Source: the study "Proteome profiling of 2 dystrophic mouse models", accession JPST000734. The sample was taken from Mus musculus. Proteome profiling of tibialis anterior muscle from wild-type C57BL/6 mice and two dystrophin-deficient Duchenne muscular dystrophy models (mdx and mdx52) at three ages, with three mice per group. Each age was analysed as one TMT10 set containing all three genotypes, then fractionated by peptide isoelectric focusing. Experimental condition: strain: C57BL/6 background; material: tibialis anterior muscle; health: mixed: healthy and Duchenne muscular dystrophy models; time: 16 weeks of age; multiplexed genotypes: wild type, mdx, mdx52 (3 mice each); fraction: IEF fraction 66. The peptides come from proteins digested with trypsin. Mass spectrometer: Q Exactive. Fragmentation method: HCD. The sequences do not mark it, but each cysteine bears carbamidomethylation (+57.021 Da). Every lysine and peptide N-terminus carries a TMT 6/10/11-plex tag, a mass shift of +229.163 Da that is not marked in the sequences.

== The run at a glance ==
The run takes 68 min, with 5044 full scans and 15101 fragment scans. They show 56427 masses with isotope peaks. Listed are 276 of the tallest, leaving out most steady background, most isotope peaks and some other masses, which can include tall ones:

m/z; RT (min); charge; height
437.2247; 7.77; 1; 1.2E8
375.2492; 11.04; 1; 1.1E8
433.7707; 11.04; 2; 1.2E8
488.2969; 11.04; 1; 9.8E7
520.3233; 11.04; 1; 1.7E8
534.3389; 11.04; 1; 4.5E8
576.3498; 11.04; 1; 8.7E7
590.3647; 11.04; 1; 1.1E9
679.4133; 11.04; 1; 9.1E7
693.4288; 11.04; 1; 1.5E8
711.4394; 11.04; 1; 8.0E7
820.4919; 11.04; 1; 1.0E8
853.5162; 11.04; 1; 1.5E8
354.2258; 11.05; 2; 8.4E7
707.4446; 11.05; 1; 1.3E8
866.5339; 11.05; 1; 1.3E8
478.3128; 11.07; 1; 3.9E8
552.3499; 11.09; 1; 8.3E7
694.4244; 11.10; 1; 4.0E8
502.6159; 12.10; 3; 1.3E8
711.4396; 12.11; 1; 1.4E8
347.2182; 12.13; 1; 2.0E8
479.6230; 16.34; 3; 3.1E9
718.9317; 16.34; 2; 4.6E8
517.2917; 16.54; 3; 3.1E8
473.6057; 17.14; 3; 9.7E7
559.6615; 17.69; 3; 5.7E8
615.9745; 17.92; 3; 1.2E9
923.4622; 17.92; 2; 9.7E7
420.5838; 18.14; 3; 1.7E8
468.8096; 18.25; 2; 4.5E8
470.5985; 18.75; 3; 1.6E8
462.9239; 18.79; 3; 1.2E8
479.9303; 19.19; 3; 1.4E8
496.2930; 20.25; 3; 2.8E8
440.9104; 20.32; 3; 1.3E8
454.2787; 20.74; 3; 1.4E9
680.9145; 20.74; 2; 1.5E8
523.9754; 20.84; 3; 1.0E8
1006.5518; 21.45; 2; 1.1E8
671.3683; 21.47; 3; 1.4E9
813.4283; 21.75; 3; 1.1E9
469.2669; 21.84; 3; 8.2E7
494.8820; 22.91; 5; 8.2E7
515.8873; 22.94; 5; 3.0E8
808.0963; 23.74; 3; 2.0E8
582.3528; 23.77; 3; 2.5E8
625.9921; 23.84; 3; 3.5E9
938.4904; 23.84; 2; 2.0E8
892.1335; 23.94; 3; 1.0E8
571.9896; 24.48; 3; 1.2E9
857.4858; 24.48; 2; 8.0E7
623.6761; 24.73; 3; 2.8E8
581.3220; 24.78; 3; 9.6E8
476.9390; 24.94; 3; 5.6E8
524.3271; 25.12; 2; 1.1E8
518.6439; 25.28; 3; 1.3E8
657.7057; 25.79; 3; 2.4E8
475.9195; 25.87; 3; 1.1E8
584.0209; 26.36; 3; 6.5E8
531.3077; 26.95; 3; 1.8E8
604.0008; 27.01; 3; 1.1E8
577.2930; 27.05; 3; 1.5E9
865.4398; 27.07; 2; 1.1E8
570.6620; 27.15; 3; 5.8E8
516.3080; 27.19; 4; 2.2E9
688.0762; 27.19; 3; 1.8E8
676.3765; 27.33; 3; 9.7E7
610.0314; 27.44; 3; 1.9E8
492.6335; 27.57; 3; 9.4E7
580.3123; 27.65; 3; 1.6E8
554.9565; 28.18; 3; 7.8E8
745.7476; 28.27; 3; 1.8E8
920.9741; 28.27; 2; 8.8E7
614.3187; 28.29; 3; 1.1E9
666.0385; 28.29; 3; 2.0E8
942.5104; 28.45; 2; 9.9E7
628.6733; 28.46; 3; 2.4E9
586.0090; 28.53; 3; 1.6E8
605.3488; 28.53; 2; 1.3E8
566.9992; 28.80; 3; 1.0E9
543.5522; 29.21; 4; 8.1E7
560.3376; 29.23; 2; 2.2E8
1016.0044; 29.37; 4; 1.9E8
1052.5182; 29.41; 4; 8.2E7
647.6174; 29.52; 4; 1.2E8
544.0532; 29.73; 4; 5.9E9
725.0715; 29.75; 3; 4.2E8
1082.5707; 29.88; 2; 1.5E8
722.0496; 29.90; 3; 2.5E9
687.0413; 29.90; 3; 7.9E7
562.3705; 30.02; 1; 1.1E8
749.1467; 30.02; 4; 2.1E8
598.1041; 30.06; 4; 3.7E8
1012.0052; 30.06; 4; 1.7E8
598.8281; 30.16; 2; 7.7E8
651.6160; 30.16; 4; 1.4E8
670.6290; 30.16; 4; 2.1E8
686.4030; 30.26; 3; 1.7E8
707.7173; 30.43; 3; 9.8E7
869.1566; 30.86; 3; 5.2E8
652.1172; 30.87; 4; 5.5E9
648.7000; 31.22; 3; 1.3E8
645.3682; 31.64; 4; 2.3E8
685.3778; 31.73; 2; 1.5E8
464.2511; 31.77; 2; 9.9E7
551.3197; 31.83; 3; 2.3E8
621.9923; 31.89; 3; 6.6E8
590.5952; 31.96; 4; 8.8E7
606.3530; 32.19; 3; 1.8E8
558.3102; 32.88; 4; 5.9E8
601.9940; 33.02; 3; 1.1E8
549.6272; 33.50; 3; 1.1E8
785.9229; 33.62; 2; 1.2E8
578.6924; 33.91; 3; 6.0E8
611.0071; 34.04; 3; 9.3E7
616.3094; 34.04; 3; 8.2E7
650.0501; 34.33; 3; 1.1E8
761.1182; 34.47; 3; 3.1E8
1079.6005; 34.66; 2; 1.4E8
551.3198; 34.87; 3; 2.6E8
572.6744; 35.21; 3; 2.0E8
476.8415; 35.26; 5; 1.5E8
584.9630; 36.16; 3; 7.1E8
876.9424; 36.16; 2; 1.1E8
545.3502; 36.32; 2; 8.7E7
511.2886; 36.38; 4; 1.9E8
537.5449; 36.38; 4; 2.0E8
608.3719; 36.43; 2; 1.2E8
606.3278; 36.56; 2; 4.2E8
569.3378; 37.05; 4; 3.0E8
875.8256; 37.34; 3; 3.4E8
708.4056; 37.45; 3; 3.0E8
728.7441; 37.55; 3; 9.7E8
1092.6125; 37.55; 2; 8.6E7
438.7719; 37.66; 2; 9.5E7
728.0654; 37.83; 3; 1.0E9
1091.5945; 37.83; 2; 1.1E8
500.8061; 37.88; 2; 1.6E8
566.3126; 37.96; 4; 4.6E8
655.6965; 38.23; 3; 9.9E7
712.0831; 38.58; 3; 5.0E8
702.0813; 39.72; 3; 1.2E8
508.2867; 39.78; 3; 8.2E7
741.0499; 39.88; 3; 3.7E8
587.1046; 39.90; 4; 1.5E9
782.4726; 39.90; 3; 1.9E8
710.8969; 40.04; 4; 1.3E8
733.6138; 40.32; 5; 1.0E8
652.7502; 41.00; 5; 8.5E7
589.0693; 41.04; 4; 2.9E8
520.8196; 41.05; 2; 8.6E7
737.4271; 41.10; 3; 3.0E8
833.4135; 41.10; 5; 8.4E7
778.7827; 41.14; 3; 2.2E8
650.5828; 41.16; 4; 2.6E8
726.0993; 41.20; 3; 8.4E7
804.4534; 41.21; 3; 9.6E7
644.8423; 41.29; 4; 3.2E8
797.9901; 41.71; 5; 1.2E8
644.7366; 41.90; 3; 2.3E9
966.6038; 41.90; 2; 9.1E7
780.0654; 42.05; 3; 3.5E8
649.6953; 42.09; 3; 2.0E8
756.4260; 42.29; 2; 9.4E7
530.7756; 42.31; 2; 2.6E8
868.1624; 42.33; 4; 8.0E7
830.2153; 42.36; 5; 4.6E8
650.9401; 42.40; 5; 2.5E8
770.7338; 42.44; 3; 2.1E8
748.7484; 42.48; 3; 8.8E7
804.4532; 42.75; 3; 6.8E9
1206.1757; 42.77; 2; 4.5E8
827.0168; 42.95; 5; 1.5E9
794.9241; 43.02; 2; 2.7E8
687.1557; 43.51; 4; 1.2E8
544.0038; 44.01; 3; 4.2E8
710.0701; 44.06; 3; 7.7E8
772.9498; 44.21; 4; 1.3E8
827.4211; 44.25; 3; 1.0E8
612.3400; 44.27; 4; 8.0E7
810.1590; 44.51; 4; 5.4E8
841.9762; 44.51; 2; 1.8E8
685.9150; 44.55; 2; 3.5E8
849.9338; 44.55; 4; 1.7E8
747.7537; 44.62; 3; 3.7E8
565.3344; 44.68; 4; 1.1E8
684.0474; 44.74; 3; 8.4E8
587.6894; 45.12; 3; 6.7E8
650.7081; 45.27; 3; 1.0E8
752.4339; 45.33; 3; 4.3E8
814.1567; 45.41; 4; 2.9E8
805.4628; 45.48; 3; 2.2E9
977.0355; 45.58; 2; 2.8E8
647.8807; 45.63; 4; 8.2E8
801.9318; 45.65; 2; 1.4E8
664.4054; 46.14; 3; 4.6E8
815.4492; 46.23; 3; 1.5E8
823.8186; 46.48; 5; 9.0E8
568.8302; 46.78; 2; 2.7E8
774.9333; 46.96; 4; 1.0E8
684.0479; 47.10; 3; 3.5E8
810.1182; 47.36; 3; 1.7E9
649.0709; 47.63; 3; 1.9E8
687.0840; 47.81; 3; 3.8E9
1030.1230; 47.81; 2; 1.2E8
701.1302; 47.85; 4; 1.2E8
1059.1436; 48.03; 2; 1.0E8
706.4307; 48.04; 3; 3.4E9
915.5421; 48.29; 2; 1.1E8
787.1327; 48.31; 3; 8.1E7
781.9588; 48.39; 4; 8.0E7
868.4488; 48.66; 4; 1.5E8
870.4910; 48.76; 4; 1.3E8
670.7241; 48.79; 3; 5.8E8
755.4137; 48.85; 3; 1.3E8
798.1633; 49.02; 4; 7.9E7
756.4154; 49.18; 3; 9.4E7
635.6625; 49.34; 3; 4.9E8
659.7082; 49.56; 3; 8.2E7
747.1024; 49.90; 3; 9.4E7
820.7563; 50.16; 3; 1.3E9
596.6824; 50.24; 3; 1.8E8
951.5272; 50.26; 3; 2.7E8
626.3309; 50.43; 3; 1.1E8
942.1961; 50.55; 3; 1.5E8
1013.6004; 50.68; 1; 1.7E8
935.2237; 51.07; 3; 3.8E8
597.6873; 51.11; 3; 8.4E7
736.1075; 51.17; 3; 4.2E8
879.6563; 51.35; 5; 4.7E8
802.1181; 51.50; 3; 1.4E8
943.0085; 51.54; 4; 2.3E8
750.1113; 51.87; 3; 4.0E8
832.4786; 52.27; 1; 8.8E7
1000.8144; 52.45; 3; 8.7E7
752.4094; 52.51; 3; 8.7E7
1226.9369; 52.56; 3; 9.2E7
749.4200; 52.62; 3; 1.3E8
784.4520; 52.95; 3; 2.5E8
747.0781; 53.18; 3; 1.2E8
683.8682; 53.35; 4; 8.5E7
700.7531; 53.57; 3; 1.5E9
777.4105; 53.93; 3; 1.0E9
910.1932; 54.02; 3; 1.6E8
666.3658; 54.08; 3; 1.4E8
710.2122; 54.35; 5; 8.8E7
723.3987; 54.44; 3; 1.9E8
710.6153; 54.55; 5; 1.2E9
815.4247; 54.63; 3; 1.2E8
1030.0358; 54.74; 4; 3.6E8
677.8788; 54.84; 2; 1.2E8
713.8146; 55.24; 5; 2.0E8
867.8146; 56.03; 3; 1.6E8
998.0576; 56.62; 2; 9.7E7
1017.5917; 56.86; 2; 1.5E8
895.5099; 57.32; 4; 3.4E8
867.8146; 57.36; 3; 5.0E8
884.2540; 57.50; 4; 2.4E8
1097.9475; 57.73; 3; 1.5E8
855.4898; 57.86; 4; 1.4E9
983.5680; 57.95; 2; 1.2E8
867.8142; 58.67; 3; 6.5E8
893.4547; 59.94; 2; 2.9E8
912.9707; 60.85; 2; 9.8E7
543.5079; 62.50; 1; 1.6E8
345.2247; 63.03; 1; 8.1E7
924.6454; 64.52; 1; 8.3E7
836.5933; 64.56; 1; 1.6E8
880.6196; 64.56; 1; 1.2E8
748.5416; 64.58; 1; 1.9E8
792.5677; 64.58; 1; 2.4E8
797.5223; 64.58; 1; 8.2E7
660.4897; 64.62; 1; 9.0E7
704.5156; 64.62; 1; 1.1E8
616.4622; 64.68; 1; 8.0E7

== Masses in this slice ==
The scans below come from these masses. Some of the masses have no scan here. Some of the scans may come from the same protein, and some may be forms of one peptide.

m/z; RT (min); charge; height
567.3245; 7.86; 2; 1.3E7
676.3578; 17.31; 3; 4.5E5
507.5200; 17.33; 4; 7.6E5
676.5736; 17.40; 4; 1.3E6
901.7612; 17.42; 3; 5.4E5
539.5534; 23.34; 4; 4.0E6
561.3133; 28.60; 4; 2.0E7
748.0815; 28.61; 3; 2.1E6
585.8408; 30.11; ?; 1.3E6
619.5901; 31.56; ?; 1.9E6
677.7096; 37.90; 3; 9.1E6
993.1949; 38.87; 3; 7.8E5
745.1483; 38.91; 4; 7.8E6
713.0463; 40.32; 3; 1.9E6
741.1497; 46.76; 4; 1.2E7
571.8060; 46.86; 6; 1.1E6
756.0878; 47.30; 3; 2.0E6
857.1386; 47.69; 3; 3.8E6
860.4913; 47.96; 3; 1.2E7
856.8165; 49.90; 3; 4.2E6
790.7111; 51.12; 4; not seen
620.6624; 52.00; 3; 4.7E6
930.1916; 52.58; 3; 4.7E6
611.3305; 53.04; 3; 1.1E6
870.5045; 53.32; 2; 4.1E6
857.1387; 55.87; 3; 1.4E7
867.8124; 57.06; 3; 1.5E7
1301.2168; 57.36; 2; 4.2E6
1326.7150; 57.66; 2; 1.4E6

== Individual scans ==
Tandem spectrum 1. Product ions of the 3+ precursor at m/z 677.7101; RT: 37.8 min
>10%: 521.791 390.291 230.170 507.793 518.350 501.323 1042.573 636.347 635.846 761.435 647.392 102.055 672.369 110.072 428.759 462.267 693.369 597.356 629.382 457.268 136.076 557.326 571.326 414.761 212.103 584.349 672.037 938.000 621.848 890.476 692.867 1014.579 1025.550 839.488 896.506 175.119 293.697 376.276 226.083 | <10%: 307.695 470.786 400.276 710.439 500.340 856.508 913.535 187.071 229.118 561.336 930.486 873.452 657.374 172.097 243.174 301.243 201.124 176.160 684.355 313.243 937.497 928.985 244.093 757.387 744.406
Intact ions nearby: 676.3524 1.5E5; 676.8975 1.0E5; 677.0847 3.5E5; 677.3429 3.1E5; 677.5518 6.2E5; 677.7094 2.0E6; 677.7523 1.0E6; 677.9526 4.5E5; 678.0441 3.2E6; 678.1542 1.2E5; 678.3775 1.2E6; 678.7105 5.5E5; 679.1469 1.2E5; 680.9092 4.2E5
Call: no confident match

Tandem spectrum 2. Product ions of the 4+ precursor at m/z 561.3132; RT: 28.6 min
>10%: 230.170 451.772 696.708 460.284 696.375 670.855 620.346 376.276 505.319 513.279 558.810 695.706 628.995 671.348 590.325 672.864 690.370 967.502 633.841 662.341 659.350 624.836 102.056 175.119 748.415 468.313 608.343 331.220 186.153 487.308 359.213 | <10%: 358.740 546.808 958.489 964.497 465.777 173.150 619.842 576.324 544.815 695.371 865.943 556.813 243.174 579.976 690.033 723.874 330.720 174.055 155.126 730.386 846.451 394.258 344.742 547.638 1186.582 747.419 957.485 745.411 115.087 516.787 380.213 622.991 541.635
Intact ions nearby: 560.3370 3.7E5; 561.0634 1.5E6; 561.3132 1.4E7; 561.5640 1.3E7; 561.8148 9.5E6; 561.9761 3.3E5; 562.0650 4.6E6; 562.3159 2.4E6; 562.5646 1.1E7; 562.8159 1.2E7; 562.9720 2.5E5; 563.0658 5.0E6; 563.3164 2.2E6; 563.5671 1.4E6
Call: EKADW[+3.9949]SSLSRDEK
ID confidence: strong, 90%
From: Cytochrome c oxidase subunit 4 isoform 1, mitochondrial (Cox4i1, P19783)
Peaks accounted for: 102.056 is imm(E) | 230.170 is tag ion | 331.220 is a1 | 358.740 is b2^2 | 359.213 is b1 | 376.276 is y1 | 380.213 is y4-NH3^2 | 394.258 is b3^2 | 451.772 is b4^2 | 487.308 is y2-H2O | 505.319 is y2 | 541.635 is b10^3 | 546.808 is b5^2 | 556.813 is p-H2O^4 | 579.976 is b11^3 | 590.325 is b6^2 | 620.346 is y3 | 622.991 is b12^3 | 624.836 is b7-H2O^2 | 633.841 is b7^2 | 662.341 is y9-NH3^2 | 670.855 is y9^2 | 846.451 is y5-NH3

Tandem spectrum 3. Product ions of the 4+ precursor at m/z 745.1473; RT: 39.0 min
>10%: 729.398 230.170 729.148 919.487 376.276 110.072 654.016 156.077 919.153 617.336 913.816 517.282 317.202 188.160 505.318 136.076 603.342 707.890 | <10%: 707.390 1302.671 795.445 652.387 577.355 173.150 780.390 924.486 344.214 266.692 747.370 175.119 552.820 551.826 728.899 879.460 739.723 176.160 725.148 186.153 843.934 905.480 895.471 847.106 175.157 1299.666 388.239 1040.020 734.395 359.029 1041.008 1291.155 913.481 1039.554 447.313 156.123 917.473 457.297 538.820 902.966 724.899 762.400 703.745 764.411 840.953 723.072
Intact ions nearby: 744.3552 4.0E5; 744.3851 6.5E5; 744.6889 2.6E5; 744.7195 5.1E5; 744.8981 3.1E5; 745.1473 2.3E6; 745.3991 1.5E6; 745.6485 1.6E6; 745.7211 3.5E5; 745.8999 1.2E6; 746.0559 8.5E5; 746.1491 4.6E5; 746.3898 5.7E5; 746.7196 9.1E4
Call: SAETEKEMANM[+15.9949]KEE[+14.0157]FEK
ID confidence: weak, 50%
Close rivals: SAETEKEM[+15.9949]ANMKEE[+14.0157]FEK (very weak, 35%)
Same sequence; the site is what is uncertain.
From: Myosin-1 (Myh1, Q5SX40)
Peaks accounted for under the best match: 230.170 is tag ion | 317.202 is b1 | 376.276 is y1 | 388.239 is b2 | 505.318 is y2 | 517.282 is b3 | 552.820 is b6^2 | 617.336 is b7^2 | 652.387 is y3 | 729.148 is p-CH4SO^4 | 729.398 is p-CH4SO^4 13C | 747.370 is b5 | 795.445 is y4 | 924.486 is y5

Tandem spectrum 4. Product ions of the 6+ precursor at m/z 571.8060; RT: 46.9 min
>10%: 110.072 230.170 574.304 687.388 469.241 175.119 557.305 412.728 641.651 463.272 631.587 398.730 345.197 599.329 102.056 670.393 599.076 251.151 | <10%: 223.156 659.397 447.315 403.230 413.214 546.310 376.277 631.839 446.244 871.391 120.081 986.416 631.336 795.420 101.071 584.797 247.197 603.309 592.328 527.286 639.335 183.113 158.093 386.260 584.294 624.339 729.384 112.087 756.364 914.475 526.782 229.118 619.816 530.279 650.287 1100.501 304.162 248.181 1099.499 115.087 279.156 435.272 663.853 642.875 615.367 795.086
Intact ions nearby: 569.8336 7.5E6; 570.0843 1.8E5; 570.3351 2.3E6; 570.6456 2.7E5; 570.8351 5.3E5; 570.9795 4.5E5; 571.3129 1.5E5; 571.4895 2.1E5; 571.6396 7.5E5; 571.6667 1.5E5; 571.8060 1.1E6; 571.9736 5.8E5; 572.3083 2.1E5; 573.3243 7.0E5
Call: unknown

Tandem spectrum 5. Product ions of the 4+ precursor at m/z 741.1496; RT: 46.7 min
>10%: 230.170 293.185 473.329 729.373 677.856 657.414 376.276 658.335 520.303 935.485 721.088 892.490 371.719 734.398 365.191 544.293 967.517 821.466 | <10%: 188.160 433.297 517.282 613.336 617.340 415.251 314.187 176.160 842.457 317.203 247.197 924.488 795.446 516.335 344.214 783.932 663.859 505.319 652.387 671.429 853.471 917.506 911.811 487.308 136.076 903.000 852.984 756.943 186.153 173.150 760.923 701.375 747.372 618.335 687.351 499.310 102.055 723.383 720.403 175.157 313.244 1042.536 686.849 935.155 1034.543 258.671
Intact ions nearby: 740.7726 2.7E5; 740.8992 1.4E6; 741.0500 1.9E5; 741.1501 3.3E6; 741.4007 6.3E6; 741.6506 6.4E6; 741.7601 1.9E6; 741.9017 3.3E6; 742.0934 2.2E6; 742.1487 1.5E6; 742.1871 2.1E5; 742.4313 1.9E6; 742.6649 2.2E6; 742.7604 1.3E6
Call: SAETEKEMANMKEE[+14.0157]FEK
ID confidence: strong, 85%
Close rivals: SAETEKEMANMKE[+14.0157]EFEK (very weak, 5%)
Same sequence; the site is what is uncertain.
From: Myosin-1 (Myh1, Q5SX40)
Peaks accounted for under the best match: 102.055 is imm(E) | 230.170 is tag ion | 317.203 is b1 | 376.276 is y1 | 487.308 is y2-H2O | 505.319 is y2 | 517.282 is b3 | 617.340 is b7^2 | 618.335 is b4 | 652.387 is y3 | 747.372 is b5 | 795.446 is y4 | 924.488 is y5

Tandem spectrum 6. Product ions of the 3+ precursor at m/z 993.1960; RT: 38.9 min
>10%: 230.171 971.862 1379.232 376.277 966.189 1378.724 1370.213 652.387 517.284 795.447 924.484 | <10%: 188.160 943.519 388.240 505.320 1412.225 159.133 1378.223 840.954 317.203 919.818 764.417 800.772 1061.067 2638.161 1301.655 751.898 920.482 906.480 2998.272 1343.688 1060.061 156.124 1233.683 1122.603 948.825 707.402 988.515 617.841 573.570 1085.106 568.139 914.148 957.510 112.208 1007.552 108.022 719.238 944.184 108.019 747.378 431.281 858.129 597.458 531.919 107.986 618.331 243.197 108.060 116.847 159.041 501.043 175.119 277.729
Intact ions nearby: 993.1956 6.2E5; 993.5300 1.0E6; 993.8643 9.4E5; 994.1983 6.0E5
Relative to scan 5, this peptide measures about 16.00 Da heavier. The peaks in common include that scan's b3, b4, b5, y1, y2, y3, y4 and y5.
Call: SAETEKEM[+15.9949]ANMKEE[+14.0157]FEK
ID confidence: weak, 60%
Close rivals: SAETEKEMANM[+15.9949]KEE[+14.0157]FEK (very weak, 25%)
Same sequence; the site is what is uncertain.
From: Myosin-1 (Myh1, Q5SX40)
Peaks accounted for under the best match: 230.171 is tag ion | 317.203 is b1 | 376.277 is y1 | 388.240 is b2 | 505.320 is y2 | 517.284 is b3 | 618.331 is b4 | 652.387 is y3 | 747.378 is b5 | 795.447 is y4 | 906.480 is y5-H2O | 924.484 is y5 | 971.862 is p-CH4SO^3 | 1233.683 is b7 | 1301.655 is b16^2

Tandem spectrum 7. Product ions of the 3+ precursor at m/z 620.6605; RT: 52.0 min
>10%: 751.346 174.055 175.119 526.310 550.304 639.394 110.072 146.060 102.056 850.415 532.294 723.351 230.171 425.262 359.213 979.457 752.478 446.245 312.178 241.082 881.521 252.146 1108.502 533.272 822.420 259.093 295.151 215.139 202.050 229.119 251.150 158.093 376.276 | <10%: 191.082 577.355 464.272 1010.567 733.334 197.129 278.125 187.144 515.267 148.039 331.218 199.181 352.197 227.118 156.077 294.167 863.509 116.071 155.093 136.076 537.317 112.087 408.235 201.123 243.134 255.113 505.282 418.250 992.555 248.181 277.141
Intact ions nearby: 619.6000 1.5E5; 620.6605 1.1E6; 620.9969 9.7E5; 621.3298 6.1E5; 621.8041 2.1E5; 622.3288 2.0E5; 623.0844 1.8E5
Call: ESSW[+31.9898]VEELLTLHR
ID confidence: strong, 90%
From: Ectonucleotide pyrophosphatase/phosphodiesterase family member 1 (Enpp1, P06802)
Peaks accounted for: 102.056 is imm(E) | 110.072 is imm(H) | 112.087 is imm(R-NH3) | 158.093 is y1-NH3 | 175.119 is y1 | 187.144 is int(LT-CO) | 197.129 is int(LT-H2O) | 201.123 is int(VE-CO) | 215.139 is int(LT) | 229.119 is int(VE) | 230.171 is tag ion | 241.082 is int(EE-H2O) | 243.134 is int(EL) | 251.150 is int(LH) | 259.093 is int(EE) | 294.167 is y2-H2O | 295.151 is y2-NH3 | 312.178 is y2 | 331.218 is a1 | 352.197 is int(TLH) | 359.213 is b1 | 408.235 is y3-NH3 | 418.250 is a2 | 425.262 is y3 | 446.245 is b2 | 505.282 is a3 | 515.267 is b3-H2O | 526.310 is y4 | 533.272 is b3 | 639.394 is y5 | 723.351 is a4 | 733.334 is b4-H2O | 751.346 is b4 | 752.478 is y6 | 822.420 is a5 | 850.415 is b5 | 863.509 is y7-H2O | 881.521 is y7 | 979.457 is b6 | 992.555 is y8-H2O | 1010.567 is y8 | 1108.502 is b7

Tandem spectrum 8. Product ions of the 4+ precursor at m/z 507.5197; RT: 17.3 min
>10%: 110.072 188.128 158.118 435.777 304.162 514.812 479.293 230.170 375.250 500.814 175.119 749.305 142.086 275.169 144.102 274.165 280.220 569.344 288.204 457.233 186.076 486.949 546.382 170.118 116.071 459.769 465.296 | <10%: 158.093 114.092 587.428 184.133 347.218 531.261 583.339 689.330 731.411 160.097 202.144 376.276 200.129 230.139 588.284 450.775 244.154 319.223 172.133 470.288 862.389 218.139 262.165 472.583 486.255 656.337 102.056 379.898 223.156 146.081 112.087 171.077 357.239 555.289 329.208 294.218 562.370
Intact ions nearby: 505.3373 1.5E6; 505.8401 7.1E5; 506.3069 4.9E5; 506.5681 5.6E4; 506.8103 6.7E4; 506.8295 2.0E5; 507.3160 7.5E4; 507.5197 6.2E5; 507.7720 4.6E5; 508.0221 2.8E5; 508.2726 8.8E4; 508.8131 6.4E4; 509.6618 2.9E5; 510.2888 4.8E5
Call: KPADSAHITNDDER
ID confidence: very strong, 99%
From: Structural maintenance of chromosomes flexible hinge domain-containing protein 1 (Smchd1, Q6P5D8)
Peaks accounted for: 102.056 is imm(E) | 110.072 is imm(H) | 112.087 is imm(R-NH3) | 158.093 is y1-NH3 | 175.119 is y1 | 230.170 is tag ion | 294.218 is b1^2 | 304.162 is y2 | 435.777 is b4^2 | 470.288 is b5-H2O^2 | 479.293 is b5^2 | 514.812 is b6^2 | 583.339 is b7^2 | 587.428 is b1 | 749.305 is y6 | 862.389 is y7

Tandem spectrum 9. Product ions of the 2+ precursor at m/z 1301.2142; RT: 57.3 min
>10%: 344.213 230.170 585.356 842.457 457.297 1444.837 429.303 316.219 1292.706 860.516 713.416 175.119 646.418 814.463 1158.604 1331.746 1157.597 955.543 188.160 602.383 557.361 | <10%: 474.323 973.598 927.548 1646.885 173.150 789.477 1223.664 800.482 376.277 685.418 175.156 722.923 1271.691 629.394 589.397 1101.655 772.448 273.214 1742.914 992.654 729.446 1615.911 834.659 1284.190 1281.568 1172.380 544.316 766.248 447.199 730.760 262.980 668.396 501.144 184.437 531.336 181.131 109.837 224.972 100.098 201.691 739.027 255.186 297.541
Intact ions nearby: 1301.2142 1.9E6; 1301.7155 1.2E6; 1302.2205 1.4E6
Call: NLQQEISDLTEQIAE[+14.0157]GGKR
ID confidence: strong, 90%
From: Myosin-1 (Myh1, Q5SX40) (or a close relative)
Peaks accounted for: 175.119 is y1 | 230.170 is tag ion | 316.219 is a1 | 344.213 is b1 | 429.303 is a2 | 457.297 is b2 | 557.361 is a3 | 585.356 is b3 | 589.397 is y3 | 629.394 is y4-NH3 | 646.418 is y4 | 685.418 is a4 | 713.416 is b4 | 722.923 is y11^2 | 772.448 is y5-NH3 | 789.477 is y5 | 814.463 is a5 | 842.457 is b5 | 860.516 is y6 | 927.548 is a6 | 955.543 is b6 | 973.598 is y7 | 1101.655 is y8 | 1157.597 is b8 | 1158.604 is b8 13C | 1292.706 is p-NH3^2 | 1331.746 is y10 | 1444.837 is y11 | 1646.885 is y13

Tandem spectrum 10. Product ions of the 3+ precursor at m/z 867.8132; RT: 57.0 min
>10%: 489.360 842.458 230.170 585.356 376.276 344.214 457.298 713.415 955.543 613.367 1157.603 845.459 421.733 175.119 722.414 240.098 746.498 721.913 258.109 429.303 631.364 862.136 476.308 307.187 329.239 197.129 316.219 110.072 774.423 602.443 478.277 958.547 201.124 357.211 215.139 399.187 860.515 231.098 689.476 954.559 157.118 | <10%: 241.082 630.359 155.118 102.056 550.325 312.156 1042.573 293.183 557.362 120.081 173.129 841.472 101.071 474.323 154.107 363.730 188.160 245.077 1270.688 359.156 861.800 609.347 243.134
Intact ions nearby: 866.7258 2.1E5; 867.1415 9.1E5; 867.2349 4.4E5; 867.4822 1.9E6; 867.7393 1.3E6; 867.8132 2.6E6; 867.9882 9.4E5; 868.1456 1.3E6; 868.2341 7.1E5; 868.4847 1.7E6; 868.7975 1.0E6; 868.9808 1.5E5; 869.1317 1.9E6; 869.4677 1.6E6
Same neutral mass as scan 9, in a different charge state and at about the same time. The peaks in common include that scan's b2, b3, b4, b5, b6, b8, y1 and y6.
Call: NLQQEISDLTEQIAE[+14.0157]GGKR
ID confidence: strong, 85%
From: Myosin-1 (Myh1, Q5SX40) (or a close relative)
Peaks accounted for: 101.071 is imm(Q) | 102.056 is imm(E) | 175.119 is y1 | 230.170 is tag ion | 240.098 is int(E[+14.0157]GG-H2O) | 258.109 is int(E[+14.0157]GG) | 316.219 is a1 | 344.214 is b1 | 359.156 is int(TEQ) | 429.303 is a2 | 457.298 is b2 | 557.362 is a3 | 585.356 is b3 | 713.415 is b4 | 842.458 is b5 | 860.515 is y6 | 862.136 is p-NH3^3 | 955.543 is b6 | 1042.573 is b7 | 1157.603 is b8 | 1270.688 is b9

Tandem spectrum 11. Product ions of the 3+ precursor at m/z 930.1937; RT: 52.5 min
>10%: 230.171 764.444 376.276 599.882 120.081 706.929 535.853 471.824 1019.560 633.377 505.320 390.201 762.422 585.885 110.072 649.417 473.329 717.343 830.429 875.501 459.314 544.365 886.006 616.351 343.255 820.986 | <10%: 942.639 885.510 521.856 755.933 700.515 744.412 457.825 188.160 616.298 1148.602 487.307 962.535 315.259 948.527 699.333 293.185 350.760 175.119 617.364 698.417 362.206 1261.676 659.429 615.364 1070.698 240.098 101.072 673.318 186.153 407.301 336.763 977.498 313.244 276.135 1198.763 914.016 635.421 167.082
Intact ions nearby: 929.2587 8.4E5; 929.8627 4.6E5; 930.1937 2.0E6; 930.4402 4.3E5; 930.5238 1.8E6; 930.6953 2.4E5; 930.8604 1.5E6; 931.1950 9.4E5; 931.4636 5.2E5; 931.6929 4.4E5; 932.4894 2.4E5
Call: IKLEQQVDDLEGSLEQEK
ID confidence: very strong, 99%
From: Myosin-1 (Myh1, Q5SX40) (or a close relative)
Peaks accounted for: 101.072 is imm(Q) | 230.171 is tag ion | 315.259 is a1 | 343.255 is b1 | 350.760 is b2^2 | 376.276 is y1 | 407.301 is b3^2 | 471.824 is b4^2 | 487.307 is y2-H2O | 505.320 is y2 | 535.853 is b5^2 | 599.882 is b6^2 | 615.364 is y3-H2O | 616.351 is y3-NH3 | 633.377 is y3 | 649.417 is b7^2 | 698.417 is b8-NH3^2 | 700.515 is b2 | 706.929 is b8^2 | 744.412 is y4-H2O | 755.933 is b9-NH3^2 | 762.422 is y4 | 764.444 is b9^2 | 820.986 is b10^2 | 875.501 is y5 | 885.510 is b11^2 | 886.006 is b11^2 13C | 914.016 is b12^2 | 942.639 is b4 | 948.527 is b13-H2O^2 | 962.535 is y6 | 1019.560 is y7 | 1070.698 is b5 | 1148.602 is y8 | 1198.763 is b6 | 1261.676 is y9

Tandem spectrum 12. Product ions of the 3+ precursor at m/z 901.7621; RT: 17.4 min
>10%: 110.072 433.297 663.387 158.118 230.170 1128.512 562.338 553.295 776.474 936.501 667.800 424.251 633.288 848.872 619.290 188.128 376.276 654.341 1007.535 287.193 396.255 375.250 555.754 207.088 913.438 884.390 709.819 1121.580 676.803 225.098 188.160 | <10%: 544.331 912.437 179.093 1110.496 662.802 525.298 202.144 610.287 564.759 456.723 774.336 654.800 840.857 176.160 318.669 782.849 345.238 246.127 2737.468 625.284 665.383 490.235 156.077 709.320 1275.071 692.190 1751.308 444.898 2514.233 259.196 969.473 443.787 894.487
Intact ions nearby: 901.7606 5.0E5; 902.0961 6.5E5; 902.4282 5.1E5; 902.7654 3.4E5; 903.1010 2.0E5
Call: GHETSGNTDHSTENACLTEGK
ID confidence: very strong, 99%
From: Tectonin beta-propeller repeat-containing protein 1 (Tecpr1, Q80VP0)
Peaks accounted for: 110.072 is imm(H) | 207.088 is int(HS-H2O) | 225.098 is int(HS) | 230.170 is tag ion | 259.196 is a1 | 287.193 is b1 | 318.669 is b4-H2O^2 | 376.276 is y1 | 396.255 is a2 | 424.251 is b2 | 433.297 is y2 | 456.723 is b7^2 | 525.298 is a3 | 544.331 is y3-H2O | 553.295 is b3 | 555.754 is b9-H2O^2 | 562.338 is y3 | 564.759 is b9^2 | 633.288 is b10^2 | 654.341 is b4 | 663.387 is y4 | 667.800 is b11-H2O^2 | 676.803 is b11^2 | 776.474 is y5 | 782.849 is b13-H2O^2 | 848.872 is b14^2 | 884.390 is b15^2 | 912.437 is b7 | 936.501 is y6 | 1007.535 is y7 | 1110.496 is b9-H2O | 1121.580 is y8 | 1128.512 is b9

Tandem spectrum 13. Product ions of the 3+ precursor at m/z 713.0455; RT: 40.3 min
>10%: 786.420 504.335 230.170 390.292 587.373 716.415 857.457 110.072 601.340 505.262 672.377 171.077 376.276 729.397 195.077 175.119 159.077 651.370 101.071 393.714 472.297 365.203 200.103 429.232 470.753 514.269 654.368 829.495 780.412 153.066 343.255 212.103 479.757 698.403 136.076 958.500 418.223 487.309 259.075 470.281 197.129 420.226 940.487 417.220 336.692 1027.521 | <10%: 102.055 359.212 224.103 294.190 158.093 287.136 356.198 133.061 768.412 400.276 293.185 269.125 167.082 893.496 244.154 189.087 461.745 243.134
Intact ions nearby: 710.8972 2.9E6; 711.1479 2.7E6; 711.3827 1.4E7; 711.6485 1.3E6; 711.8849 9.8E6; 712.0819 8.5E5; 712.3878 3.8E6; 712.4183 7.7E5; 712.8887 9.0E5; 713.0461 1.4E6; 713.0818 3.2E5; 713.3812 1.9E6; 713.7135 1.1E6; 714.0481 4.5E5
Call: LEEAGGATSVQIEMN[+0.9840]K isolated at M+1
ID confidence: weak, 50%
Close rivals: LEEAGGATSVQ[+0.9840]IEMNK isolated at M+1 (very weak, 20%); LEEAGGATSVQ[+0.9840]IEMN[+0.9840]K (very weak, 20%)
Deamidation and a 13C precursor both add about 1 Da.
From: Myosin-7 (Myh7, Q91Z83) (or a close relative)
Peaks accounted for under the best match: 101.071 is imm(Q) | 102.055 is imm(E) | 230.170 is tag ion | 287.136 is int(GGAT) | 343.255 is b1 | 376.276 is y1 | 472.297 is b2 | 601.340 is b3 | 654.368 is b4-H2O | 672.377 is b4 | 729.397 is b5 | 786.420 is b6 | 857.457 is b7 | 940.487 is b8-H2O | 958.500 is b8 | 1027.521 is b9-H2O

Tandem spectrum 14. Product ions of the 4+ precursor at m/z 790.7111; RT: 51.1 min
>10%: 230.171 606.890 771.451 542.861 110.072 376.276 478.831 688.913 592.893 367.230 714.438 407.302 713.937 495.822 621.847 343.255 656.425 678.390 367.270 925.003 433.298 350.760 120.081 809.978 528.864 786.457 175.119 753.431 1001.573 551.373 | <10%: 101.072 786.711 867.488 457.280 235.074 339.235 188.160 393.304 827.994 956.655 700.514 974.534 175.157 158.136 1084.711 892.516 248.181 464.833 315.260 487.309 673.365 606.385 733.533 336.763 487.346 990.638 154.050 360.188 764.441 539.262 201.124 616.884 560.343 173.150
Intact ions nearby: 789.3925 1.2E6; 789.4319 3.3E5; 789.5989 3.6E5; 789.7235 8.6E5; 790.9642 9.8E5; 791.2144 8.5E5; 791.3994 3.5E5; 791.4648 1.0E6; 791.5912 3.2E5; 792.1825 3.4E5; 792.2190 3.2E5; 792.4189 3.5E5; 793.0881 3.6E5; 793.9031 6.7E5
Compared with scan 11, the neutral mass is about 371.26 Da heavier. Shared peaks include that scan's b1, b2, b2^2, b3^2 and y1.
Call: IKLE[+14.0157]QQVDDLEGSLEQEKK
ID confidence: strong, 90%
From: Myosin-1 (Myh1, Q5SX40) (or a close relative)
Peaks accounted for: 101.072 is imm(Q) | 201.124 is int(SL) | 230.171 is tag ion | 315.260 is a1 | 343.255 is b1 | 350.760 is b2^2 | 367.270 is y2^2 | 376.276 is y1 | 407.302 is b3^2 | 478.831 is b4^2 | 487.309 is y4-NH3^2 | 495.822 is y4^2 | 542.861 is b5^2 | 560.343 is y5^2 | 606.890 is b6^2 | 616.884 is y6^2 | 656.425 is b7^2 | 688.913 is y8^2 | 700.514 is b2 | 713.937 is b8^2 | 714.438 is b8^2 13C | 733.533 is y2 | 753.431 is y9^2 | 771.451 is b9^2 | 786.457 is p-NH3^4 | 786.711 is p-NH3^4 13C | 809.978 is y10^2 | 827.994 is b10^2 | 867.488 is y11^2 | 892.516 is b11^2 | 925.003 is y12^2 | 956.655 is b4 | 974.534 is y13^2 | 990.638 is y4 | 1084.711 is b5

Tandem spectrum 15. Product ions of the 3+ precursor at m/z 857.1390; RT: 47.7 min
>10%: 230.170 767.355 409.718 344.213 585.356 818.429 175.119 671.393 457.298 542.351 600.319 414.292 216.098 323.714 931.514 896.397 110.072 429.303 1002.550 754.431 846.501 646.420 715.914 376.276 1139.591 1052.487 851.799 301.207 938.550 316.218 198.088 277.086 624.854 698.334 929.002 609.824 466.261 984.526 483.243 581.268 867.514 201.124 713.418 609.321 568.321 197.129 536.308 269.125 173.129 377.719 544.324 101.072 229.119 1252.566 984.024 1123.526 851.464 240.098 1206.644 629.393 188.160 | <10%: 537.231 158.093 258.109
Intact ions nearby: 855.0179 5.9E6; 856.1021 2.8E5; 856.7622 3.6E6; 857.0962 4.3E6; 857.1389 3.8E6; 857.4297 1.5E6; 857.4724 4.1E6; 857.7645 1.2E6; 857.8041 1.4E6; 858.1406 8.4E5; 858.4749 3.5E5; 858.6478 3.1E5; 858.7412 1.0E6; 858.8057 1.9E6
Relative to scan 9, this peptide measures about 32.02 Da lighter. Shared peaks include scan 9's b1, b2, b3, b4, y1 and y4.
Call: NLQQEISD[-18.0106]LTEQIAEGGKR
ID confidence: weak, 55%
Close rivals: NLQQEIS[-18.0106]DLTEQIAEGGKR (very weak, 20%); NLQQE[-18.0106]ISDLTEQIAEGGKR (very weak, 10%)
Same sequence; the site is what is uncertain.
From: Myosin-1 (Myh1, Q5SX40) (or a close relative)
Peaks accounted for under the best match: 101.072 is imm(Q) | 158.093 is y1-NH3 | 175.119 is y1 | 230.170 is tag ion | 240.098 is int(AEG-H2O) | 258.109 is int(AEG) | 316.218 is a1 | 323.714 is y4^2 | 344.213 is b1 | 429.303 is a2 | 457.298 is b2 | 544.324 is y8^2 | 585.356 is b3 | 629.393 is y4-NH3 | 646.420 is y4 | 713.418 is b4 | 715.914 is y11^2 | 846.501 is y6 | 851.464 is p-NH3^3 | 851.799 is p-NH3^3 13C | 929.002 is y15^2 | 984.024 is y16-H2O^2 | 984.526 is y16-NH3^2 | 1139.591 is b8

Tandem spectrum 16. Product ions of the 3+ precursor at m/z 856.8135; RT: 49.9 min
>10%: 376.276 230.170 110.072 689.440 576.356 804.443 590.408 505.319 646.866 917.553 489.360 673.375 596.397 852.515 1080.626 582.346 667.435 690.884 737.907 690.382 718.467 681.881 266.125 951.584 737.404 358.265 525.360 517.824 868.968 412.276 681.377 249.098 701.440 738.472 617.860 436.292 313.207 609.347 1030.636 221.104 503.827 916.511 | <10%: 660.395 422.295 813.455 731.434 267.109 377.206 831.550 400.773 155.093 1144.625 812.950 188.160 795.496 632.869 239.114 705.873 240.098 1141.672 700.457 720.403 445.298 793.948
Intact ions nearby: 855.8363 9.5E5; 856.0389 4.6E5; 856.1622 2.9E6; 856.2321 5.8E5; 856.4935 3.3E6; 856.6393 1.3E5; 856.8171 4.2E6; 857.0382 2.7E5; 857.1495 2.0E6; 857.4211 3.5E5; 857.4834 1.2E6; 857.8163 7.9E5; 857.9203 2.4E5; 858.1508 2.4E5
Call: M[+15.9949]VLAAAGGVEHQQLLDLAQ[+0.9840]K isolated at M+1
ID confidence: moderate, 70%
Close rivals: M[+15.9949]VLAAAGGVEHQ[+0.9840]QLLDLAQ[+0.9840]K (very weak, 15%)
Deamidation and a 13C precursor both add about 1 Da.
From: Cytochrome b-c1 complex subunit 1, mitochondrial (Uqcrc1, Q9CZ13)
Peaks accounted for under the best match: 110.072 is imm(H) | 230.170 is tag ion | 358.265 is y1-H2O | 376.276 is y1 | 377.206 is b1 | 412.276 is b2-CH4SO | 505.319 is y2 | 525.360 is b3-CH4SO | 576.356 is y3 | 596.397 is b4-CH4SO | 660.395 is b4 | 667.435 is b5-CH4SO | 689.440 is y4 | 731.434 is b5 | 738.472 is b6-CH4SO | 795.496 is b7-CH4SO | 852.515 is b8-CH4SO | 916.511 is b8 | 917.553 is y6 | 951.584 is b9-CH4SO | 1030.636 is y7 | 1080.626 is b10-CH4SO | 1141.672 is y8-NH3 | 1144.625 is b10

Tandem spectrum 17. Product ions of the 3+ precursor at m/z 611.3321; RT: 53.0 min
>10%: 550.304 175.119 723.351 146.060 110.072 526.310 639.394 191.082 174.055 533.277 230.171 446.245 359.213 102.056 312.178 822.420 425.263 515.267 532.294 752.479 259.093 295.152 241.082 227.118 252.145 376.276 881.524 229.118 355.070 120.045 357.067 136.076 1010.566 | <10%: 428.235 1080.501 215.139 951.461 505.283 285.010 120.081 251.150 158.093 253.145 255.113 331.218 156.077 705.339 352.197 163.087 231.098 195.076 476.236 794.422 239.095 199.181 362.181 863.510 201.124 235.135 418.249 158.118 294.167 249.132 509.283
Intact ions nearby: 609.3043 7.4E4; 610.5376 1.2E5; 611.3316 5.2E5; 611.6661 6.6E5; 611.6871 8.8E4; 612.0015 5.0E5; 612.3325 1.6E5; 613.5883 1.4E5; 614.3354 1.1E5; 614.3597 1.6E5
Relative to scan 7, the neutral mass is about 27.99 Da lighter. The peaks in common include that scan's y1, y2, y3, y4, y5, y6, y7 and y8. Moved by the same mass: scan 7's b4 to 723.351, b5 to 822.420, b6 to 951.461, b7 to 1080.501.
Call: ESSW[+3.9949]VEELLTLHR
ID confidence: strong, 90%
From: Ectonucleotide pyrophosphatase/phosphodiesterase family member 1 (Enpp1, P06802)
Peaks accounted for: 102.056 is imm(E) | 110.072 is imm(H) | 158.093 is y1-NH3 | 175.119 is y1 | 201.124 is int(VE-CO) | 215.139 is int(LT) | 229.118 is int(VE) | 230.171 is tag ion | 231.098 is int(EE-CO) | 241.082 is int(EE-H2O) | 251.150 is int(LH) | 259.093 is int(EE) | 294.167 is y2-H2O | 295.152 is y2-NH3 | 312.178 is y2 | 331.218 is a1 | 352.197 is int(TLH) | 359.213 is b1 | 418.249 is a2 | 425.263 is y3 | 428.235 is b2-H2O | 446.245 is b2 | 505.283 is a3 | 509.283 is y4-NH3 | 515.267 is b3-H2O | 526.310 is y4 | 533.277 is b3 | 639.394 is y5 | 705.339 is b4-H2O | 723.351 is b4 | 752.479 is y6 | 794.422 is a5 | 822.420 is b5 | 863.510 is y7-H2O | 881.524 is y7 | 951.461 is b6 | 1010.566 is y8 | 1080.501 is b7

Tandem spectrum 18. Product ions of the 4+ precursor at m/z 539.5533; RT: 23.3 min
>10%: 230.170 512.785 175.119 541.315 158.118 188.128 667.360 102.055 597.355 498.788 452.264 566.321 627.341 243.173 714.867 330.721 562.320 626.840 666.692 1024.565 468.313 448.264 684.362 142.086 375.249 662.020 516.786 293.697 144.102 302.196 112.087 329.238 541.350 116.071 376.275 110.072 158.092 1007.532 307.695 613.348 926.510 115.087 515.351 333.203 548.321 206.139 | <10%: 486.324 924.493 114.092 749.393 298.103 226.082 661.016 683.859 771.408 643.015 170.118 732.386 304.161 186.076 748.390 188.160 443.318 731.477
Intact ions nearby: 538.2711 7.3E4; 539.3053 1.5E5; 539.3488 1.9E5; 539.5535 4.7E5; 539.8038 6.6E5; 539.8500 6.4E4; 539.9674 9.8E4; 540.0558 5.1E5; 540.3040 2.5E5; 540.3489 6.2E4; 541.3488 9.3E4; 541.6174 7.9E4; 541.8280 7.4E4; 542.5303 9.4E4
Call: VRELE[-18.0106]GEVENEQKR
ID confidence: moderate, 80%
Close rivals: VRELEGE[-18.0106]VENEQKR (very weak, 5%)
Same sequence; the site is what is uncertain.
From: Myosin-1 (Myh1, Q5SX40) (or a close relative)
Peaks accounted for under the best match: 102.055 is imm(E) | 112.087 is imm(R-NH3) | 158.092 is y1-NH3 | 175.119 is y1 | 230.170 is tag ion | 243.173 is b2^2 | 298.103 is int(E[-18.0106]GE) | 307.695 is b3^2 | 329.238 is b1 | 330.721 is y3^2 | 448.264 is b6^2 | 452.264 is y5^2 | 468.313 is b2-NH3 | 486.324 is int(QK) | 512.785 is b7^2 | 515.351 is y2-NH3 | 516.786 is y6^2 | 562.320 is b8^2 | 566.321 is y7^2 | 597.355 is b3-NH3 | 626.840 is b9^2 | 627.341 is b9^2 13C | 683.859 is b10^2 | 714.867 is y10^2 | 748.390 is b11^2 | 771.408 is y11^2 | 1007.532 is b7-NH3 | 1024.565 is b7

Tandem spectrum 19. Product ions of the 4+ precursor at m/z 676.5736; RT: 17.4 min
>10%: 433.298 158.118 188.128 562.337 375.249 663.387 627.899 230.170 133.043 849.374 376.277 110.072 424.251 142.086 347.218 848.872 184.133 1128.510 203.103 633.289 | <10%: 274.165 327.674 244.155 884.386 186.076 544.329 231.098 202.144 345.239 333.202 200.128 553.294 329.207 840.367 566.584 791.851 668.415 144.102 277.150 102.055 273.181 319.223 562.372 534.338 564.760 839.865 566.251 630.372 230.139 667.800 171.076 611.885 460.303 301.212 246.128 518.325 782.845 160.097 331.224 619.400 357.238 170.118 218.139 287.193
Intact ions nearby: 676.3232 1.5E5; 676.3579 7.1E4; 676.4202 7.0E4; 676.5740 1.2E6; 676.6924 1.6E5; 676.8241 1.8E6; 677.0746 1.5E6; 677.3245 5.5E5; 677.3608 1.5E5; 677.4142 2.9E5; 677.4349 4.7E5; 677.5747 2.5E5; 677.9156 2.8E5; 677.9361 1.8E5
The same neutral mass as scan 12, at another charge and at about the same time. Shared peaks include scan 12's b9^2, b10^2, b14^2, b15^2, y1, y2, y3 and y4.
Call: GHETSGNTDHSTENACLTEGK
ID confidence: very strong, 99%
From: Tectonin beta-propeller repeat-containing protein 1 (Tecpr1, Q80VP0)
Peaks accounted for: 102.055 is imm(E) | 110.072 is imm(H) | 133.043 is imm(C(cam)) | 203.103 is int(ET-CO) | 230.170 is tag ion | 231.098 is int(ET) | 277.150 is b3^2 | 287.193 is b1 | 327.674 is b4^2 | 376.277 is y1 | 424.251 is b2 | 433.298 is y2 | 544.329 is y3-H2O | 553.294 is b3 | 562.337 is y3 | 564.760 is b9^2 | 566.251 is b14^3 | 566.584 is b14^3 13C | 633.289 is b10^2 | 663.387 is y4 | 667.800 is b11-H2O^2 | 782.845 is b13-H2O^2 | 791.851 is b13^2 | 839.865 is b14-H2O^2 | 840.367 is b14-NH3^2 | 848.872 is b14^2 | 849.374 is b14^2 13C | 884.386 is b15^2 | 1128.510 is b9

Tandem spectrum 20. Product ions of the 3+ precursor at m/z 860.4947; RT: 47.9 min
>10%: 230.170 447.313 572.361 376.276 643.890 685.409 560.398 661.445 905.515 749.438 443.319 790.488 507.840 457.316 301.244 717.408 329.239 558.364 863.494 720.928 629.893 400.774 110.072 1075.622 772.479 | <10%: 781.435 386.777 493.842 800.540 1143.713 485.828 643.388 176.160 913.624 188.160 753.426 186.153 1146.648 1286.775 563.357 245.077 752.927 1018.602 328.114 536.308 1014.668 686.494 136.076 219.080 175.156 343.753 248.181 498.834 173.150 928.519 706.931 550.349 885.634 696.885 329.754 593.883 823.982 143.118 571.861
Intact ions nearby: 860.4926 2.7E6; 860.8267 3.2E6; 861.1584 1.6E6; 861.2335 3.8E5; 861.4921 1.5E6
Call: VKNLTEE[+14.0157]M[+15.9949]AGLDETIAK
ID confidence: strong, 90%
From: Myosin-1 (Myh1, Q5SX40) (or a close relative)
Peaks accounted for: 219.080 is int(M[+15.9949]A) | 230.170 is tag ion | 245.077 is int(DE) | 301.244 is a1 | 329.239 is b1 | 343.753 is b2^2 | 376.276 is y1 | 400.774 is b3^2 | 447.313 is y2 | 457.316 is b4^2 | 498.834 is b5-H2O^2 | 507.840 is b5^2 | 560.398 is y3 | 563.357 is b6-H2O^2 | 572.361 is b6^2 | 643.890 is b7^2 | 661.445 is y4 | 686.494 is b2 | 717.408 is b8^2 | 752.927 is b9^2 | 753.426 is b9^2 13C | 772.479 is y5-H2O | 781.435 is b10^2 | 790.488 is y5 | 800.540 is b3 | 885.634 is a4 | 905.515 is y6 | 913.624 is b4 | 1014.668 is b5 | 1018.602 is y7 | 1075.622 is y8 | 1143.713 is b6 | 1146.648 is y9 | 1286.775 is b7

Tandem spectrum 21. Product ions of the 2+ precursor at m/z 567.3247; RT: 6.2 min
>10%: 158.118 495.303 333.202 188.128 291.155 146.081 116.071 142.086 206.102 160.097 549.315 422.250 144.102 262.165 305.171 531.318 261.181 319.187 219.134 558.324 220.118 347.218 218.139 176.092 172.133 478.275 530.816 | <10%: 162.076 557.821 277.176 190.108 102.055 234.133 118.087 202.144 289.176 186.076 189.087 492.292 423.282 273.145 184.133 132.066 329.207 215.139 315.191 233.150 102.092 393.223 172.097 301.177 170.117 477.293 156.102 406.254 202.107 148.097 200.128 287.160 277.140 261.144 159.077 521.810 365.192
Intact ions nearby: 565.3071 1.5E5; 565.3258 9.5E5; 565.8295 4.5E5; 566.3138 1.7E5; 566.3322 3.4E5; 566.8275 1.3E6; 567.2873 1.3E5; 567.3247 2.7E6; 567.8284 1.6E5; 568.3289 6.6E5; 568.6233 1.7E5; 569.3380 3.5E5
Call: unknown

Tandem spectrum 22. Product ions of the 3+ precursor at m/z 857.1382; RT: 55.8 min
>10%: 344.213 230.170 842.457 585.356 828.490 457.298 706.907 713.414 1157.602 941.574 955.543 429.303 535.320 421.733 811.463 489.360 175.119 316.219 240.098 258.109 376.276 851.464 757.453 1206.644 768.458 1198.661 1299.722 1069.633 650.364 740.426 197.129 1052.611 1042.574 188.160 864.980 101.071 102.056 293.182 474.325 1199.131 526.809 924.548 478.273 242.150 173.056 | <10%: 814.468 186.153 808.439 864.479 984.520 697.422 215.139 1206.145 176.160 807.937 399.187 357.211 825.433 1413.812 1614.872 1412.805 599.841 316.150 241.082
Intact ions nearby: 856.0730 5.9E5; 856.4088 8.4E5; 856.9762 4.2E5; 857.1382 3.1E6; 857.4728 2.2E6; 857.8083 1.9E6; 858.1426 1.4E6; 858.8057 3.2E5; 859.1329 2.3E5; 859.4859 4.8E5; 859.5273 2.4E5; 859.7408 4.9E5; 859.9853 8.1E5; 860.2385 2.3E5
Against scan 9, the neutral mass is about 32.02 Da lighter. The peaks in common include scan 9's b1, b2, b3, b4, b5, b6, b8 and y1. Shifted by that mass: scan 9's y5 to 757.453, y6 to 828.490, y7 to 941.574, y8 to 1069.633, y10 to 1299.722.
Call: NLQQEISDLTEQIAE[-18.0106]GGKR
ID confidence: strong, 85%
From: Myosin-1 (Myh1, Q5SX40) (or a close relative)
Peaks accounted for: 101.071 is imm(Q) | 102.056 is imm(E) | 175.119 is y1 | 197.129 is int(LT-H2O) | 215.139 is int(LT) | 230.170 is tag ion | 240.098 is int(AE[-18.0106]G) | 242.150 is int(LQ) | 258.109 is int(QE) | 316.150 is int(ISD) | 316.219 is a1 | 344.213 is b1 | 429.303 is a2 | 457.298 is b2 | 526.809 is y8-NH3^2 | 535.320 is y8^2 | 585.356 is b3 | 599.841 is y9^2 | 650.364 is y10^2 | 706.907 is y11^2 | 713.414 is b4 | 740.426 is y5-NH3 | 757.453 is y5 | 807.937 is y13^2 | 808.439 is y13^2 13C | 811.463 is y6-NH3 | 814.468 is a5 | 825.433 is b5-NH3 | 828.490 is y6 | 842.457 is b5 | 851.464 is p-NH3^3 | 864.479 is y14^2 | 864.980 is y14^2 13C | 924.548 is y7-NH3 | 941.574 is y7 | 955.543 is b6 | 984.520 is y16-NH3^2 | 1042.574 is b7 | 1052.611 is y8-NH3 | 1069.633 is y8 | 1157.602 is b8 | 1299.722 is y10 | 1412.805 is y11 | 1413.812 is y11 13C | 1614.872 is y13

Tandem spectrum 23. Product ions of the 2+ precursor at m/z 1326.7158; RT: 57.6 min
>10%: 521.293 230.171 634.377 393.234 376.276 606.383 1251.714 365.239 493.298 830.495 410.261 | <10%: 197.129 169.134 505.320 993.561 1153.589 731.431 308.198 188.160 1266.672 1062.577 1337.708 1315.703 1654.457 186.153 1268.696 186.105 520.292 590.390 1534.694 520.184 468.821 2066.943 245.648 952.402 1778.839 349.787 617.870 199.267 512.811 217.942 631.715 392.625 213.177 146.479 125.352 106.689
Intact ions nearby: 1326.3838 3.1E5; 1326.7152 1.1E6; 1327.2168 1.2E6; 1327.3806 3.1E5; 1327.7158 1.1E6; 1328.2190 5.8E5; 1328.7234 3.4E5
Call: YQLPVYCLAPPINM[+15.9949]IEEK
ID confidence: very strong, 99%
From: Ubiquitin domain-containing protein 2 (Ubtd2, Q6PGH0)
Peaks accounted for: 169.134 is int(PV-CO) | 197.129 is int(PV) | 230.171 is tag ion | 308.198 is int(PPI) | 365.239 is a1 | 376.276 is y1 | 393.234 is b1 | 493.298 is a2 | 505.320 is y2 | 521.293 is b2 | 606.383 is a3 | 634.377 is b3 | 731.431 is b4 | 830.495 is b5 | 993.561 is b6 | 1153.589 is b7 | 1251.714 is y9-CH4SO | 1266.672 is b8 | 1315.703 is y9 | 1337.708 is b9

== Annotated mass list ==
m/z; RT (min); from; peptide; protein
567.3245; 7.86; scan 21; unknown; -
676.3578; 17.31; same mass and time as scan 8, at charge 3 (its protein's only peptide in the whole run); KPADSAHITNDDER; Smchd1 (rests on one peptide)
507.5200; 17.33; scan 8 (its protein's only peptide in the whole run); KPADSAHITNDDER; Smchd1 (rests on one peptide)
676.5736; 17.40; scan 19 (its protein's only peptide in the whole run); GHETSGNTDHSTENACLTEGK; Tecpr1 (rests on one peptide)
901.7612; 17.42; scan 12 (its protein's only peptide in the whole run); GHETSGNTDHSTENACLTEGK; Tecpr1 (rests on one peptide)
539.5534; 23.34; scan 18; VRELE[-18.0106]GEVENEQKR (site uncertain); Myh1 (or a close relative)
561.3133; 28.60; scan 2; EKADW[+3.9949]SSLSRDEK; Cox4i1
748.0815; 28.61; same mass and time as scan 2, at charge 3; EKADW[+3.9949]SSLSRDEK; Cox4i1
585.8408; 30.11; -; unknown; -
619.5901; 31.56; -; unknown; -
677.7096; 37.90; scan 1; unknown; -
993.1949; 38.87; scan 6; SAETEKEM[+15.9949]ANMKEE[+14.0157]FEK (site uncertain); Myh1
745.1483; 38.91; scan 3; SAETEKEMANM[+15.9949]KEE[+14.0157]FEK (site uncertain); Myh1
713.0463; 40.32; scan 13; LEEAGGATSVQIEMN[+0.9840]K isolated at M+1 (uncertain); Myh7 (or a close relative)
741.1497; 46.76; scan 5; SAETEKEMANMKEE[+14.0157]FEK (site uncertain); Myh1
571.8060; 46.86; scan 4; unknown; -
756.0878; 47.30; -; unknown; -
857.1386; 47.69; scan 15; NLQQEISD[-18.0106]LTEQIAEGGKR (site uncertain); Myh1 (or a close relative)
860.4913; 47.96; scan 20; VKNLTEE[+14.0157]M[+15.9949]AGLDETIAK; Myh1 (or a close relative)
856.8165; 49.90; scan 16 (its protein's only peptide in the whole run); M[+15.9949]VLAAAGGVEHQQLLDLAQ[+0.9840]K isolated at M+1 (uncertain); Uqcrc1 (rests on one peptide)
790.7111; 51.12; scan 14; IKLE[+14.0157]QQVDDLEGSLEQEKK; Myh1 (or a close relative)
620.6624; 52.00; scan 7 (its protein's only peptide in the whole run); ESSW[+31.9898]VEELLTLHR; Enpp1 (rests on one peptide)
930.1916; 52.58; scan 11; IKLEQQVDDLEGSLEQEK; Myh1 (or a close relative)
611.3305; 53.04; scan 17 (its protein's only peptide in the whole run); ESSW[+3.9949]VEELLTLHR; Enpp1 (rests on one peptide)
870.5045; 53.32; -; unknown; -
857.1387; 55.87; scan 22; NLQQEISDLTEQIAE[-18.0106]GGKR; Myh1 (or a close relative)
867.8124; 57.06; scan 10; NLQQEISDLTEQIAE[+14.0157]GGKR; Myh1 (or a close relative)
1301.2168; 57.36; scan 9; NLQQEISDLTEQIAE[+14.0157]GGKR; Myh1 (or a close relative)
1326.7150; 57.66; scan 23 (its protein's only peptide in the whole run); YQLPVYCLAPPINM[+15.9949]IEEK; Ubtd2 (rests on one peptide)

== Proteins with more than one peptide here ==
- Scans 3, 5, 6, 9, 10, 11, 14, 15, 18, 20 and 22: 6 peptides of Myosin-1 (Myh1, Q5SX40). These scans cover residues 849-865, 982-998, 1032-1050, 1511-1529 and 1826-1839 of its 1942 residues. 5 of the peptides could also come from a close relative.